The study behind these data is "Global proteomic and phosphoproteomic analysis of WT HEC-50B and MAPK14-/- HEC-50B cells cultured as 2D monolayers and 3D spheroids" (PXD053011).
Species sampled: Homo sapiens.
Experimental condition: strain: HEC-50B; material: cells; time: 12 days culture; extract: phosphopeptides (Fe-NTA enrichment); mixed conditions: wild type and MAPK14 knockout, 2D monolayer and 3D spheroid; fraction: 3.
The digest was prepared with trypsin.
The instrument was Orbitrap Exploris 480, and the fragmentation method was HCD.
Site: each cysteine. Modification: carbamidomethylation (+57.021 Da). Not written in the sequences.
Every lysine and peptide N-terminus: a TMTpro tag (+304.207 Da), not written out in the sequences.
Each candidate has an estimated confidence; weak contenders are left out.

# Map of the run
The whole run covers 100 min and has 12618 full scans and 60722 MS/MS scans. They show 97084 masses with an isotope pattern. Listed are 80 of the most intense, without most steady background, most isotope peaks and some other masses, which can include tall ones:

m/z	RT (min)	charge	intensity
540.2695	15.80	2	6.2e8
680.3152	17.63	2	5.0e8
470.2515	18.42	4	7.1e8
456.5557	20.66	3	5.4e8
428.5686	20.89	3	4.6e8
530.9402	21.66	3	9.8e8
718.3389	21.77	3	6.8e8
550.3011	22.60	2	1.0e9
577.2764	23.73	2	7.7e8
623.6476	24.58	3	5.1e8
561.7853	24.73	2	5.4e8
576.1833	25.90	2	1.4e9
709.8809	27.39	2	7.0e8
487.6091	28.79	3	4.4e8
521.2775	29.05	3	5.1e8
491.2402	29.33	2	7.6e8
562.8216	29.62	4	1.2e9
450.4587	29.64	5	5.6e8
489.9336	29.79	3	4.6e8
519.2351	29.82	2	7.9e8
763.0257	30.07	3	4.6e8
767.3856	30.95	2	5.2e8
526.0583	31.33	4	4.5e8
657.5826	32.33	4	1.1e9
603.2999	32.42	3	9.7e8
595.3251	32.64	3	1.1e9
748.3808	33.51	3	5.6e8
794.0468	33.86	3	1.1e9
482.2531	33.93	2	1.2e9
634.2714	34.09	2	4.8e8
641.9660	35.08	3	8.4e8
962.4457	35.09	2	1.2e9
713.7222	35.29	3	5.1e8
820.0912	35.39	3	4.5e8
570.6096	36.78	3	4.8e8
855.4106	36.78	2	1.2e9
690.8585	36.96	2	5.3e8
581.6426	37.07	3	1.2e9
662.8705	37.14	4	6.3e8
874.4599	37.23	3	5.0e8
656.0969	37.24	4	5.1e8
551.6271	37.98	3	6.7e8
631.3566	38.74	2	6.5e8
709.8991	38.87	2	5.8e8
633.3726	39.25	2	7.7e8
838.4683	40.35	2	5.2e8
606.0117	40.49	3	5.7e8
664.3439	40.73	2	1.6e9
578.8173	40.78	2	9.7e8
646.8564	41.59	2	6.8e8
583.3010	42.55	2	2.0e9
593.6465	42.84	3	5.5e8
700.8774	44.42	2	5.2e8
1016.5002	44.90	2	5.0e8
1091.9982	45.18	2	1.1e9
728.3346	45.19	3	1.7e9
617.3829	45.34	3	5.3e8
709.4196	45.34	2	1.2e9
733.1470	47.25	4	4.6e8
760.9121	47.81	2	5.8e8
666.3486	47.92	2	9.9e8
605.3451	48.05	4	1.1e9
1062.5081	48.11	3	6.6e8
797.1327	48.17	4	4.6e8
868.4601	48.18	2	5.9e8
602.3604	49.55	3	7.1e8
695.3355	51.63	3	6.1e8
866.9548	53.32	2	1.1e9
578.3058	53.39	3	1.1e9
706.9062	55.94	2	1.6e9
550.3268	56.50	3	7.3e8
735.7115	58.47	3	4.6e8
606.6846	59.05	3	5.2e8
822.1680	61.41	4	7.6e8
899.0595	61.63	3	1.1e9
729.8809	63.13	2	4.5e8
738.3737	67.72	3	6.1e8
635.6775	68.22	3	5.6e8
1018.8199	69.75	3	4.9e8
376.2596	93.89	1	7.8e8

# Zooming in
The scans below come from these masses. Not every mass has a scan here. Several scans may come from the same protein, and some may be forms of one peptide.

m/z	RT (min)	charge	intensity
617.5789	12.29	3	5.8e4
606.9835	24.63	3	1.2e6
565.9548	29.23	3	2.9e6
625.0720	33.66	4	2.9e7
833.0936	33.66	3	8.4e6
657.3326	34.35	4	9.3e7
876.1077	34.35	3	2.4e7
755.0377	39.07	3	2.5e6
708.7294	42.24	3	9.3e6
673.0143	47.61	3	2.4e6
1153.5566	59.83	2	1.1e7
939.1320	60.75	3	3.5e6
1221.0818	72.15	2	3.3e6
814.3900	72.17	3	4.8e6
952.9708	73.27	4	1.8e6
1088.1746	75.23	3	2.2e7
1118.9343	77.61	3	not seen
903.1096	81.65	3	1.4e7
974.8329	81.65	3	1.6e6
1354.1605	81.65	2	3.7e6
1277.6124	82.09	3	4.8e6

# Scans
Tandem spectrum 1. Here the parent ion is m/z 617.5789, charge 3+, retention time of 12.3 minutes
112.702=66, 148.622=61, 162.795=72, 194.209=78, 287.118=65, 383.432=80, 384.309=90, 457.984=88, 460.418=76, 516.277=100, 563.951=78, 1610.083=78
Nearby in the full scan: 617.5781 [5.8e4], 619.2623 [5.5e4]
Sequences that fit: not identified

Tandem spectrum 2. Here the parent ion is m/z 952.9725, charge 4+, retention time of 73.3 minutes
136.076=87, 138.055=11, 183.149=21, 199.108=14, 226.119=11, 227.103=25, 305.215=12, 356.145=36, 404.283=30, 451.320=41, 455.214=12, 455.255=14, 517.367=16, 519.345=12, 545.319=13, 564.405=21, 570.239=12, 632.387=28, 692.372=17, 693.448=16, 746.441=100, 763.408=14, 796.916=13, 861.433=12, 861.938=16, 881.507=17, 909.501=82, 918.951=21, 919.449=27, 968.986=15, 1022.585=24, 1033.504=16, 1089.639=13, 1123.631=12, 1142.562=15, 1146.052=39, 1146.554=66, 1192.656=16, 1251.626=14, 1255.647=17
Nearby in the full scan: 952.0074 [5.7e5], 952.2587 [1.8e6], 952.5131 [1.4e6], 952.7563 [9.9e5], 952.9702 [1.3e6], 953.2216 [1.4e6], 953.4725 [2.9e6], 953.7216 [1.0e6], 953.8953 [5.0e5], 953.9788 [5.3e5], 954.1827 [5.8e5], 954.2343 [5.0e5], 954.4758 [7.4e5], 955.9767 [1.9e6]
Sequences that fit:
#1 VLDNYLTSPLPEEVDETSAEDEGVS(ph)QRK, probability 85%
Ions assigned: 746.441 (b4) | 136.076 (imm. Y) | 909.501 (b5) | 1146.554 (y18-98(2+)+i) | 451.320 (y1) | 1146.052 (y18-98(2+)) | 356.145 (int(PEE)) | 404.283 (b1) | 919.449 (y14-98(2+)+i) | 227.103 (int(PE)) | 1022.585 (b6) | 918.951 (y14-98(2+)) | 881.507 (a5) | 861.938 (y13-98(2+)+i) | 517.367 (b2) | 1192.656 (b8-18) | 199.108 (int(PE-28)) | 1089.639 (y7-98) | 796.916 (y12-98(2+)) | 545.319 (y7-98(2+)) | 305.215 (whole tag) | 1123.631 (b7) | 455.214 (int(PEEV)) | 861.433 (y13-98(2+)) | 570.239 (int(PEEVD))

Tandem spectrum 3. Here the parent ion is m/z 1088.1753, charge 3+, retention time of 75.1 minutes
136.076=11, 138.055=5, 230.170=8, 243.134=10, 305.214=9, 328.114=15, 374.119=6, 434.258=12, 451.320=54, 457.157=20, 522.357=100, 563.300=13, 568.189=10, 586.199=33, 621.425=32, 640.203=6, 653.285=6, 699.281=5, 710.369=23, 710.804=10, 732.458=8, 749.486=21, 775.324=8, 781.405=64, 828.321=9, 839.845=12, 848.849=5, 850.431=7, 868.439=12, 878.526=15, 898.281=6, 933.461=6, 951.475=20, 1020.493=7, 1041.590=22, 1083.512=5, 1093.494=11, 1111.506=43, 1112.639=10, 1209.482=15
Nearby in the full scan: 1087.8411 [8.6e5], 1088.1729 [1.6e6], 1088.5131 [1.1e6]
Sequences that fit:
#1 EEFAST(ph)CPDDEEIELAYEQVAK via the M+1 peak, probability 95%
#2 EEFAS(ph)TCPDDEEIELAYEQVAK via the M+1 peak, probability 5%
Localization is not certain.
Ions assigned for the first candidate: 522.357 (y2) | 781.405 (b4) | 451.320 (y1) | 1111.506 (b7-98) | 586.199 (int(PDDEE)) | 621.425 (y3) | 710.369 (b3) | 1041.590 (y6) | 749.486 (y4) | 951.475 (b6-98) | 457.157 (int(PDDE)) | 878.526 (y5) | 328.114 (int(PDD)) | 1209.482 (b7) | 563.300 (b2) | 868.439 (b5) | 434.258 (b1) | 136.076 (imm. Y) | 243.134 (int(EI)) | 305.214 (whole tag) | 732.458 (y4-17) | 850.431 (b5-18) | 374.119 (int(DEE)) | 699.281 (int(PDDEEI))

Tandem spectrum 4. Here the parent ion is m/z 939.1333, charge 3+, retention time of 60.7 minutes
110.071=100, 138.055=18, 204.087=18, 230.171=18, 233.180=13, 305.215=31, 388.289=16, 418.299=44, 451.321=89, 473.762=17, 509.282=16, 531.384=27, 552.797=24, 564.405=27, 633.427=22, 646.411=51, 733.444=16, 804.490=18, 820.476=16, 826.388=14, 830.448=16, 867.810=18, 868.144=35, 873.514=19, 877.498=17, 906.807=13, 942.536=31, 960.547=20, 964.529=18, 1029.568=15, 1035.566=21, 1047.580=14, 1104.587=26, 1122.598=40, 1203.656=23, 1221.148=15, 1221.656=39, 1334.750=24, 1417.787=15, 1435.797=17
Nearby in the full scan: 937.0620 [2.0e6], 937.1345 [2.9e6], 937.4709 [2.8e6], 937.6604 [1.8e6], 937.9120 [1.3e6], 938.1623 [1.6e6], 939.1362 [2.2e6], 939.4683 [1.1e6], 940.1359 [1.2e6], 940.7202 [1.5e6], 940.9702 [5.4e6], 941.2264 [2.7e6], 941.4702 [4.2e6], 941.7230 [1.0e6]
Sequences that fit:
#1 LIDSSGSASVLTHSSS(ph)GNS(ph)LK, probability 45%
#2 LIDSSGSASVLTHSS(ph)SGNS(ph)LK, probability 30%
#3 LIDSSGSASVLTHS(ph)SSGNS(ph)LK, probability 25%
Localization is not certain.
Ions assigned for the first candidate: 110.071 (imm. H) | 451.321 (y1) | 646.411 (b3) | 418.299 (b1) | 1122.598 (b9) | 1221.656 (b10) | 305.215 (whole tag) | 564.405 (y2) | 531.384 (b2) | 1104.587 (b9-18) | 1334.750 (b11) | 1203.656 (b10-18) | 633.427 (y3-98) | 1035.566 (b8) | 804.490 (y5-98) | 964.529 (b7) | 877.498 (b6) | 1435.797 (b12) | 733.444 (b4) | 830.448 (b14(2+)) | 820.476 (b5) | 1417.787 (b12-18)

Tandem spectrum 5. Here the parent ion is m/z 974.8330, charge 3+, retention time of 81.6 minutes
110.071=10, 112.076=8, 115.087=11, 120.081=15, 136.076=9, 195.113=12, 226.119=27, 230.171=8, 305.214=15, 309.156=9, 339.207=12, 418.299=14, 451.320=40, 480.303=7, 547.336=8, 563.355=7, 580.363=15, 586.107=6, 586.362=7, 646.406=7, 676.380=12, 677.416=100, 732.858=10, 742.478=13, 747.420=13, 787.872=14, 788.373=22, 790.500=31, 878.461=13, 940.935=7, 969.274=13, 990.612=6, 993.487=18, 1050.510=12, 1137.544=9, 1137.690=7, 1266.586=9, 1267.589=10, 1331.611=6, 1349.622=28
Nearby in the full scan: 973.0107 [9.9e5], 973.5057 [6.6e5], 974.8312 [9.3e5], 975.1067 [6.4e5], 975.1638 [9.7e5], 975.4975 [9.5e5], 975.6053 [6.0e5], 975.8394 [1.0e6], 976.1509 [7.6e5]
Sequences that fit:
#1 IEEAMDGSET(ph)PQLFTVLPEK, probability 99%
Ions assigned: 677.416 (y3) | 451.320 (y1) | 790.500 (y4) | 1349.622 (b10-98) | 226.119 (int(PQ)) | 993.487 (b6) | 305.214 (whole tag) | 120.081 (imm. F) | 580.363 (y2) | 418.299 (b1) | 878.461 (b5) | 747.420 (b4) | 676.380 (b3) | 1050.510 (b7) | 1267.589 (b9+i) | 1266.586 (b9) | 1137.544 (b8) | 547.336 (b2) | 1137.690 (y7) | 990.612 (y6)

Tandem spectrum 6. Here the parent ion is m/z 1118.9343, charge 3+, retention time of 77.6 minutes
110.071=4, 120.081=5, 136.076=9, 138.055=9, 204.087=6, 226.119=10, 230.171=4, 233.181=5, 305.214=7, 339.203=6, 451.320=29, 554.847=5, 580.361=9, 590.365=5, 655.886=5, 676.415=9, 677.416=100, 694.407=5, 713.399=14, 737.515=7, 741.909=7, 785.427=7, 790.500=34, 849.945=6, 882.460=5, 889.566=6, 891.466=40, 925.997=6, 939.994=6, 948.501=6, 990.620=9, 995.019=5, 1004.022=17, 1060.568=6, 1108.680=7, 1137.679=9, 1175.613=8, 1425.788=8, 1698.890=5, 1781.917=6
Compared with scan 5, the neutral mass is about 432.30 Da heavier. Recurring here: that scan's y1, y2, y3, y4, y6 and y7. Shifted by that mass: that scan's b3 to 1108.680 (b4 here), b6 to 1425.788 (b7 here), b9 to 1698.890 (b10 here).
Sequences that fit:
#1 KIEEAMDGSET(ph)PQLFTVLPEK, probability 99%
Ions assigned: 677.416 (y3) | 891.466 (b11-98(2+)) | 790.500 (y4) | 451.320 (y1) | 1004.022 (b13-98(2+)) | 713.399 (b7(2+)) | 226.119 (int(PQ)) | 580.361 (y2) | 990.620 (y6) | 1137.679 (y7) | 1425.788 (b7) | 741.909 (b8(2+)) | 305.214 (whole tag) | 1108.680 (b4) | 737.515 (b1) | 785.427 (b9(2+)) | 849.945 (b10(2+)) | 1781.917 (b11-98) | 1060.568 (b14-98(2+)) | 339.203 (int(PQL)) | 939.994 (b12-98(2+)) | 889.566 (y5) | 120.081 (imm. F) | 590.365 (b5(2+)) | 655.886 (b6(2+)) | 554.847 (b4(2+)) | 1698.890 (b10)

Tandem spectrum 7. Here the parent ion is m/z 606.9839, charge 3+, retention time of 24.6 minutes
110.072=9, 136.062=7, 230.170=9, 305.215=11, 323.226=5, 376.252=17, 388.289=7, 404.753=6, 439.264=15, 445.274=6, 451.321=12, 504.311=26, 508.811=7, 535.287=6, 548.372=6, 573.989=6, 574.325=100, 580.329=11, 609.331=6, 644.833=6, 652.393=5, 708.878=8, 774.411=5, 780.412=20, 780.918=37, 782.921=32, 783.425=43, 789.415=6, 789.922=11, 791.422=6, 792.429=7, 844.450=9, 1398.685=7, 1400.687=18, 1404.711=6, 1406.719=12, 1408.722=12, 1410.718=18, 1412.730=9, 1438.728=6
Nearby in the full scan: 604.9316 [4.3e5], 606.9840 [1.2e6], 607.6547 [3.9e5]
Sequences that fit:
#1 AQPQDS(ph)RGGSK, probability 98%
Ions assigned: 574.325 (parent-98(3+)) | 504.311 (b2) | 376.252 (b1) | 439.264 (y6-98(2+)) | 451.321 (y1) | 305.215 (whole tag) | 844.450 (b5) | 535.287 (b7-98(2+)) | 404.753 (y5(2+)) | 609.331 (y9-98(2+)) | 652.393 (y4)

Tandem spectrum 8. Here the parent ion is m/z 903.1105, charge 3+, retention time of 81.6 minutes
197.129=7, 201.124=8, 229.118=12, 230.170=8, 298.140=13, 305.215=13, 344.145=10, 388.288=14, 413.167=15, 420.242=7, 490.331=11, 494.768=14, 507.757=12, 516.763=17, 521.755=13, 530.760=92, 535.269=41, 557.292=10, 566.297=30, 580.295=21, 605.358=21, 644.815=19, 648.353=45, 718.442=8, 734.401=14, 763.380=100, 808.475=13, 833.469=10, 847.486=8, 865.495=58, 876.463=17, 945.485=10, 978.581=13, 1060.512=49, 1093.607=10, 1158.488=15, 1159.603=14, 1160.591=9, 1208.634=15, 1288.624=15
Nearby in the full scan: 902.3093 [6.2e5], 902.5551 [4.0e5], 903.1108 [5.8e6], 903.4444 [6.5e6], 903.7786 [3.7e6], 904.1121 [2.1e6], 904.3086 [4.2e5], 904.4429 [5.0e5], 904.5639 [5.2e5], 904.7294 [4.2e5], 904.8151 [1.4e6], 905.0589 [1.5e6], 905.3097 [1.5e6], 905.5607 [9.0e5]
Sequences that fit:
#1 DDIDLS(ph)DVELDDLGKDEL, probability 99%
Ions assigned: 763.380 (b4) | 865.495 (y5) | 1060.512 (b7-98) | 648.353 (b3) | 535.269 (b2) | 605.358 (int(GKD)) | 876.463 (b5) | 1158.488 (b7) | 1208.634 (y8) | 734.401 (int(GKDE)) | 808.475 (y4) | 305.215 (whole tag) | 978.581 (y6) | 229.118 (int(DI)) | 490.331 (int(GK)) | 1093.607 (y7) | 945.485 (b6-98) | 344.145 (int(DID)) | 201.124 (int(DI-28)) | 718.442 (int(DLGK)) | 847.486 (y5-18) | 420.242 (b1)

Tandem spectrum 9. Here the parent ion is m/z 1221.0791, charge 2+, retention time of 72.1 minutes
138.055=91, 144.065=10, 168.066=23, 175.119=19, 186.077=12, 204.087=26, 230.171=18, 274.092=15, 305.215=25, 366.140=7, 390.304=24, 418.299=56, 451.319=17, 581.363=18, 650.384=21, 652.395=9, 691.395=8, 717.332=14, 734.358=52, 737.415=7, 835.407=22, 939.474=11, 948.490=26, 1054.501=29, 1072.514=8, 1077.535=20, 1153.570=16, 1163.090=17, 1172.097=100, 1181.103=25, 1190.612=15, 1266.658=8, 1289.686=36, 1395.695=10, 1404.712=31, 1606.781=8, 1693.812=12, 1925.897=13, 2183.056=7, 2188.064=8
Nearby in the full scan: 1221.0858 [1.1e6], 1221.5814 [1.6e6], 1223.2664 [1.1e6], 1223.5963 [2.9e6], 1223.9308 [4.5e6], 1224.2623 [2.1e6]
Sequences that fit:
#1 LYS(ph)SSDDVIELTPSNFNR, probability 95%
Ions assigned: 1172.097 (parent-98(2+)) | 418.299 (b1) | 734.358 (y6) | 1289.686 (y11) | 1404.712 (y12) | 1054.501 (b7-98) | 948.490 (y8) | 305.215 (whole tag) | 390.304 (a1) | 650.384 (b3-98) | 1077.535 (y9) | 175.119 (y1) | 581.363 (b2) | 1153.570 (b8-98) | 1190.612 (y10) | 717.332 (y6-17) | 1925.897 (y17-98) | 1693.812 (y15) | 939.474 (b6-98) | 1395.695 (b10-98) | 1266.658 (b9-98) | 737.415 (b4-98)

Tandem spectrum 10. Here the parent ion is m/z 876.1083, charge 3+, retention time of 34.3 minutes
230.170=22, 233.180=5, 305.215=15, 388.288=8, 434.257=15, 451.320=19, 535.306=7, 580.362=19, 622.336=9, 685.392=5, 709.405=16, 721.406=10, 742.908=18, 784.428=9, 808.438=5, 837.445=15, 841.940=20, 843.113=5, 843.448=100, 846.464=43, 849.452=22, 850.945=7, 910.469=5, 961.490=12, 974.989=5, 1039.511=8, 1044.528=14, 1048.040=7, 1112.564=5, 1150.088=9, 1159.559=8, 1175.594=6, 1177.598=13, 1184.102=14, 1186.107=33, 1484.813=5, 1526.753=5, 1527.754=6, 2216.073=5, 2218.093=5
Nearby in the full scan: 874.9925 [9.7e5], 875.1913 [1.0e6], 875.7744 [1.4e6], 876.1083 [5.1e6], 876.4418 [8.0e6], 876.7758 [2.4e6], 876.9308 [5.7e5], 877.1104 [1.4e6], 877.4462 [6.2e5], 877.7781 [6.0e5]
Sequences that fit:
#1 ETSVSKEDT(ph)DHEEK, probability 99%
Ions assigned: 843.448 (parent-98(3+)) | 846.464 (y4) | 841.940 (b10-98(2+)) | 451.320 (y1) | 580.362 (y2) | 742.908 (b8(2+)) | 709.405 (y3) | 434.257 (b1) | 305.215 (whole tag) | 1044.528 (y6-98) | 961.490 (y5) | 721.406 (b4) | 784.428 (b9-98(2+)) | 622.336 (b3) | 1159.559 (y7-98) | 1039.511 (b13-98(2+)) | 1048.040 (y13-98(2+)) | 535.306 (b2) | 808.438 (b5) | 974.989 (b12-98(2+)) | 1484.813 (b8) | 910.469 (b11-98(2+)) | 685.392 (b7(2+))

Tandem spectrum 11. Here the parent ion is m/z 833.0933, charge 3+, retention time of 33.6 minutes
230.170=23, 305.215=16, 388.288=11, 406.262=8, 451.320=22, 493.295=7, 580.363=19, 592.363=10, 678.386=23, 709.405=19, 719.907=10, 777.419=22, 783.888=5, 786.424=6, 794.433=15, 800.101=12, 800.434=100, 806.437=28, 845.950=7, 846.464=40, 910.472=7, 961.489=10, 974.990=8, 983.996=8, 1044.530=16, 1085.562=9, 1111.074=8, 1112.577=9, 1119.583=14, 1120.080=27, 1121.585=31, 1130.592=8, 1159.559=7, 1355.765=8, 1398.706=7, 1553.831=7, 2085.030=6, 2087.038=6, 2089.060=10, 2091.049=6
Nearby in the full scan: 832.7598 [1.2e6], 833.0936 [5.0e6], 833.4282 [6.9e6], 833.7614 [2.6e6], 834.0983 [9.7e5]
Relative to scan 10, this peptide measures about 129.05 Da lighter. The peaks in common include that scan's y1, y2, y3, y4 and y5. Moved by the same mass, divided by the ion's charge: that scan's b2 to 406.262 (b1 here), b3 to 493.295 (b2 here), b4 to 592.363 (b3 here), b8 to 1355.765 (b7 here), b8(2+) to 678.386 (b7(2+) here).
Sequences that fit:
#1 TSVSKEDT(ph)DHEEK, probability 99%
Ions assigned: 800.434 (parent-98(3+)) | 846.464 (y4) | 678.386 (b7(2+)) | 451.320 (y1) | 777.419 (b9-98(2+)) | 709.405 (y3) | 580.363 (y2) | 305.215 (whole tag) | 1044.530 (y6-98) | 719.907 (b8-98(2+)) | 592.363 (b3) | 961.489 (y5) | 406.262 (b1) | 974.990 (b12-98(2+)) | 1355.765 (b7) | 493.295 (b2) | 1553.831 (b9-98) | 910.472 (b11-98(2+)) | 1159.559 (y7-98) | 845.950 (b10-98(2+))

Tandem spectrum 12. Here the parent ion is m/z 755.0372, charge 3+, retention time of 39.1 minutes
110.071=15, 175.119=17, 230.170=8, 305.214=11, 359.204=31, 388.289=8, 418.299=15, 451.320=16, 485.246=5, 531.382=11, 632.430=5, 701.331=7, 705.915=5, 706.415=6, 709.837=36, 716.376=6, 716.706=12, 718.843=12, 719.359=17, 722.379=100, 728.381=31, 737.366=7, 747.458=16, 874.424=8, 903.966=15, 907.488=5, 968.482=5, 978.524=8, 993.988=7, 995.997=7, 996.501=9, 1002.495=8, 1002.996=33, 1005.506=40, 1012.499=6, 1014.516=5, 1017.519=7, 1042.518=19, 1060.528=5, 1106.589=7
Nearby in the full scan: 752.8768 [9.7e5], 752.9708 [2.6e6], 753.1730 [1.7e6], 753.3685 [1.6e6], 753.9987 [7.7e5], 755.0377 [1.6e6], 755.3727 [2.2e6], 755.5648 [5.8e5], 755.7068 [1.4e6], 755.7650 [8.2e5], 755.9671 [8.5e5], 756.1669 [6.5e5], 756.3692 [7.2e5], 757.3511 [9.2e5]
Sequences that fit:
#1 LLTDCAQPSRPHGS(ph)PSR, probability 95%
Ions assigned: 722.379 (parent-98(3+)) | 709.837 (y13-98(2+)) | 359.204 (y3) | 175.119 (y1) | 719.359 (y7-98) | 747.458 (b4) | 418.299 (b1) | 903.966 (b14-98(2+)) | 110.071 (imm. H) | 531.382 (b2) | 305.214 (whole tag) | 874.424 (y16-98(2+)) | 978.524 (b6) | 1106.589 (b7) | 485.246 (y5-98) | 907.488 (b5) | 632.430 (b3)

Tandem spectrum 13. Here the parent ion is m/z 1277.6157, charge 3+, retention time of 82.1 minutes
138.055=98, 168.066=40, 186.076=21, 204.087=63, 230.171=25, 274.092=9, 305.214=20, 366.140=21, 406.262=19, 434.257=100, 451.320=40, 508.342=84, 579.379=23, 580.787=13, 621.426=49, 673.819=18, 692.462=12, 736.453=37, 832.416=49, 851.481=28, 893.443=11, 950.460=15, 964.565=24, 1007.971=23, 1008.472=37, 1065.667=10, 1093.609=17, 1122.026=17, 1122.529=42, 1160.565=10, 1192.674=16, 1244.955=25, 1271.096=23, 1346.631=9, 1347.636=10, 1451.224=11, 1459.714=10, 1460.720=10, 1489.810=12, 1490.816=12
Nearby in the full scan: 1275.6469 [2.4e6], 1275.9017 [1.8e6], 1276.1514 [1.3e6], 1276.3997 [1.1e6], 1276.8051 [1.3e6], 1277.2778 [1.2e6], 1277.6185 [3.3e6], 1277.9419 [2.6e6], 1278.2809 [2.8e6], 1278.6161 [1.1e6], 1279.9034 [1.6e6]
Sequences that fit:
#1 EPWDGRDGELPVEDDIDLS(ph)DVELDDLGK via the M+1 peak, probability 99%
Ions assigned: 434.257 (b1) | 508.342 (y2) | 621.426 (y3) | 832.416 (b4) | 1122.529 (b17(2+)+i) | 451.320 (y1) | 1008.472 (b15(2+)+i) | 736.453 (y4) | 851.481 (y5) | 964.565 (y6) | 1007.971 (b15(2+)) | 305.214 (whole tag) | 406.262 (a1) | 673.819 (b9(2+)) | 1122.026 (b17(2+)) | 1093.609 (y7) | 1192.674 (y8) | 950.460 (b14(2+)) | 580.787 (b7(2+)) | 1490.816 (y11-98+i) | 1489.810 (y11-98) | 1160.565 (b7) | 1460.720 (b10+i) | 1459.714 (b10) | 1347.636 (b9+i) | 1346.631 (b9)

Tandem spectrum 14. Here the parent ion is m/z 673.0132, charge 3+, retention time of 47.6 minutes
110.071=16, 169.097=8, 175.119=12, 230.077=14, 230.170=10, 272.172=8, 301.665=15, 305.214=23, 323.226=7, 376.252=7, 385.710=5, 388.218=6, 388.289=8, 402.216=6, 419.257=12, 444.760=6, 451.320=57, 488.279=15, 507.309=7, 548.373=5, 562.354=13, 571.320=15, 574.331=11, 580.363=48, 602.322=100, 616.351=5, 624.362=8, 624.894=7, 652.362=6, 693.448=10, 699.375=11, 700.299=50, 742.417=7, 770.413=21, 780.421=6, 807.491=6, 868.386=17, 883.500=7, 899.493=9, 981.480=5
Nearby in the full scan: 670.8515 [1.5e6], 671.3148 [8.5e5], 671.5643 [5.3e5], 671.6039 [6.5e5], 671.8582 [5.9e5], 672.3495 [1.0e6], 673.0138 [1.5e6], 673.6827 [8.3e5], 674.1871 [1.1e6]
Sequences that fit:
#1 NS(ph)NPALNDNLEK, probability 99%
Ions assigned: 602.322 (b3-98) | 451.320 (y1) | 700.299 (b3) | 580.363 (y2) | 305.214 (whole tag) | 770.413 (b5-98) | 868.386 (b5) | 488.279 (b2-98) | 230.077 (int(ND)) | 562.354 (y2-18) | 419.257 (b1) | 699.375 (b4-98) | 693.448 (y3) | 169.097 (int(PA)) | 883.500 (b6-98) | 807.491 (y4) | 981.480 (b6)

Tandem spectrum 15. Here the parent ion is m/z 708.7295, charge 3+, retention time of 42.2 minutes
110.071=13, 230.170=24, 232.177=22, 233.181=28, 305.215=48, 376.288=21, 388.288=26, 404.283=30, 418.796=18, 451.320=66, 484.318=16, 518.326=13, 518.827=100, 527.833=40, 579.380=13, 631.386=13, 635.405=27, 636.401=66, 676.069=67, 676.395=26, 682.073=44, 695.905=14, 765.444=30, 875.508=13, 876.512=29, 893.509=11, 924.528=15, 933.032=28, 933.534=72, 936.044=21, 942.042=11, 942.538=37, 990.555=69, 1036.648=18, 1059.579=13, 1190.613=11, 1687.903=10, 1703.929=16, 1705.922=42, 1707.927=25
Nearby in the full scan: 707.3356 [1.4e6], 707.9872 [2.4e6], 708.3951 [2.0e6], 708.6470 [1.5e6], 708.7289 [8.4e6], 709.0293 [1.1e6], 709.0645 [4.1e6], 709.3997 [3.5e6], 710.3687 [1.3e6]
Sequences that fit:
#1 VKMS(ph)PQEGQK, probability 99%
Ions assigned: 518.827 (b4-98(2+)) | 990.555 (y6) | 676.069 (parent-98(3+)) | 451.320 (y1) | 636.401 (y3) | 305.215 (whole tag) | 404.283 (b1) | 765.444 (y4) | 376.288 (a1) | 418.796 (b2(2+)) | 1036.648 (b4-98) | 484.318 (b3(2+)) | 695.905 (b7-98(2+)) | 631.386 (b6-98(2+)) | 579.380 (y2) | 1059.579 (y7-98) | 1190.613 (y8-98) | 893.509 (y5)

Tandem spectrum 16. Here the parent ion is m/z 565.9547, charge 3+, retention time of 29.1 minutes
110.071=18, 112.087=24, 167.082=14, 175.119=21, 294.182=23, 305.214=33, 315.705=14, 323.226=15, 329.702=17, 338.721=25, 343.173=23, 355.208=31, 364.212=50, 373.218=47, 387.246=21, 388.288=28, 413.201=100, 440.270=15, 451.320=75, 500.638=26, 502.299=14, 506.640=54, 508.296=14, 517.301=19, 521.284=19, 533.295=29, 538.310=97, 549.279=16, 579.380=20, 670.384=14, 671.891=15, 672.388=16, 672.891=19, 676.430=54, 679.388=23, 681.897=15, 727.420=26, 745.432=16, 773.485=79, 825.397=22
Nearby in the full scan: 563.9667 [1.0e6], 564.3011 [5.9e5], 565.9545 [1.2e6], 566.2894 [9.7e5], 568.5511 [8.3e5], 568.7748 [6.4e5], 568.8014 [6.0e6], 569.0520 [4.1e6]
Sequences that fit:
#1 GRS(ph)AS(ph)PPQK, probability 99%
Ions assigned: 413.201 (b5-98(2+)) | 773.485 (y4) | 451.320 (y1) | 676.430 (y3) | 305.214 (whole tag) | 533.295 (parent-98(3+)) | 338.721 (y3(2+)) | 112.087 (imm. R-17) | 343.173 (b3(2+)) | 294.182 (b3-98(2+)) | 825.397 (b5-98) | 387.246 (y4(2+)) | 579.380 (y2) | 329.702 (b4-98(2+))

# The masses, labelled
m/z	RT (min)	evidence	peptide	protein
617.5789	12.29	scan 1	not assigned	-
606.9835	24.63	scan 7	AQPQDS(ph)RGGSK	SF3B2
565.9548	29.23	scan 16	GRS(ph)AS(ph)PPQK	ELL
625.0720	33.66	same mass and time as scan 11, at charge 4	TSVSKEDT(ph)DHEEK	PSIP1
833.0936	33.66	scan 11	TSVSKEDT(ph)DHEEK	PSIP1
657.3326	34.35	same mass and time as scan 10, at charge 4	ETSVSKEDT(ph)DHEEK	PSIP1
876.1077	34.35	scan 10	ETSVSKEDT(ph)DHEEK	PSIP1
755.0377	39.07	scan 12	LLTDCAQPSRPHGS(ph)PSR	ELL
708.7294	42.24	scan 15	VKMS(ph)PQEGQK	TRIM22
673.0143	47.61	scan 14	NS(ph)NPALNDNLEK	CLIC1
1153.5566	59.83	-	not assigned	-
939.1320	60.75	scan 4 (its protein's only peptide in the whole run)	LIDSSGSASVLTHSSS(ph)GNS(ph)LK (site uncertain)	OSBPL9 (rests on one peptide)
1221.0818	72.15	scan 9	LYS(ph)SSDDVIELTPSNFNR	PDIA6
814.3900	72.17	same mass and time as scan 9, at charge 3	LYS(ph)SSDDVIELTPSNFNR	PDIA6
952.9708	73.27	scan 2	VLDNYLTSPLPEEVDETSAEDEGVS(ph)QRK	CLIC1
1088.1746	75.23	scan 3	EEFAST(ph)CPDDEEIELAYEQVAK via the M+1 peak (site uncertain)	CLIC1
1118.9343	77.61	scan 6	KIEEAMDGSET(ph)PQLFTVLPEK	SF3B2
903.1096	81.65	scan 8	DDIDLS(ph)DVELDDLGKDEL	PDIA6
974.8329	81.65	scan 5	IEEAMDGSET(ph)PQLFTVLPEK	SF3B2
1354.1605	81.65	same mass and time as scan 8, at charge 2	DDIDLS(ph)DVELDDLGKDEL	PDIA6
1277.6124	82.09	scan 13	EPWDGRDGELPVEDDIDLS(ph)DVELDDLGK via the M+1 peak	PDIA6

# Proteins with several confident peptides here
- Scans 2, 3 and 14: 3 peptides of Chloride intracellular channel protein 1 (CLIC1, O00299). These scans cover residues 120-131, 139-166 and 217-238 of its 241 residues.
- Scans 5, 6 and 7: 3 peptides of Splicing factor 3B subunit 2 (SF3B2, Q13435). These scans cover residues 770-790 and 878-888 of its 895 residues.
- Scans 8, 9 and 13: 3 peptides of Protein disulfide-isomerase A6 (PDIA6, Q15084). These scans cover residues 20-37 and 410-440 of its 440 residues.
- Scans 10 and 11: 2 peptides of PC4 and SFRS1-interacting protein (PSIP1, O75475). These scans cover residues 114-127 of its 530 residues.
- Scans 12 and 16: 2 peptides of RNA polymerase II elongation factor ELL (ELL, P55199). These scans cover residues 315-323 and 429-445 of its 621 residues.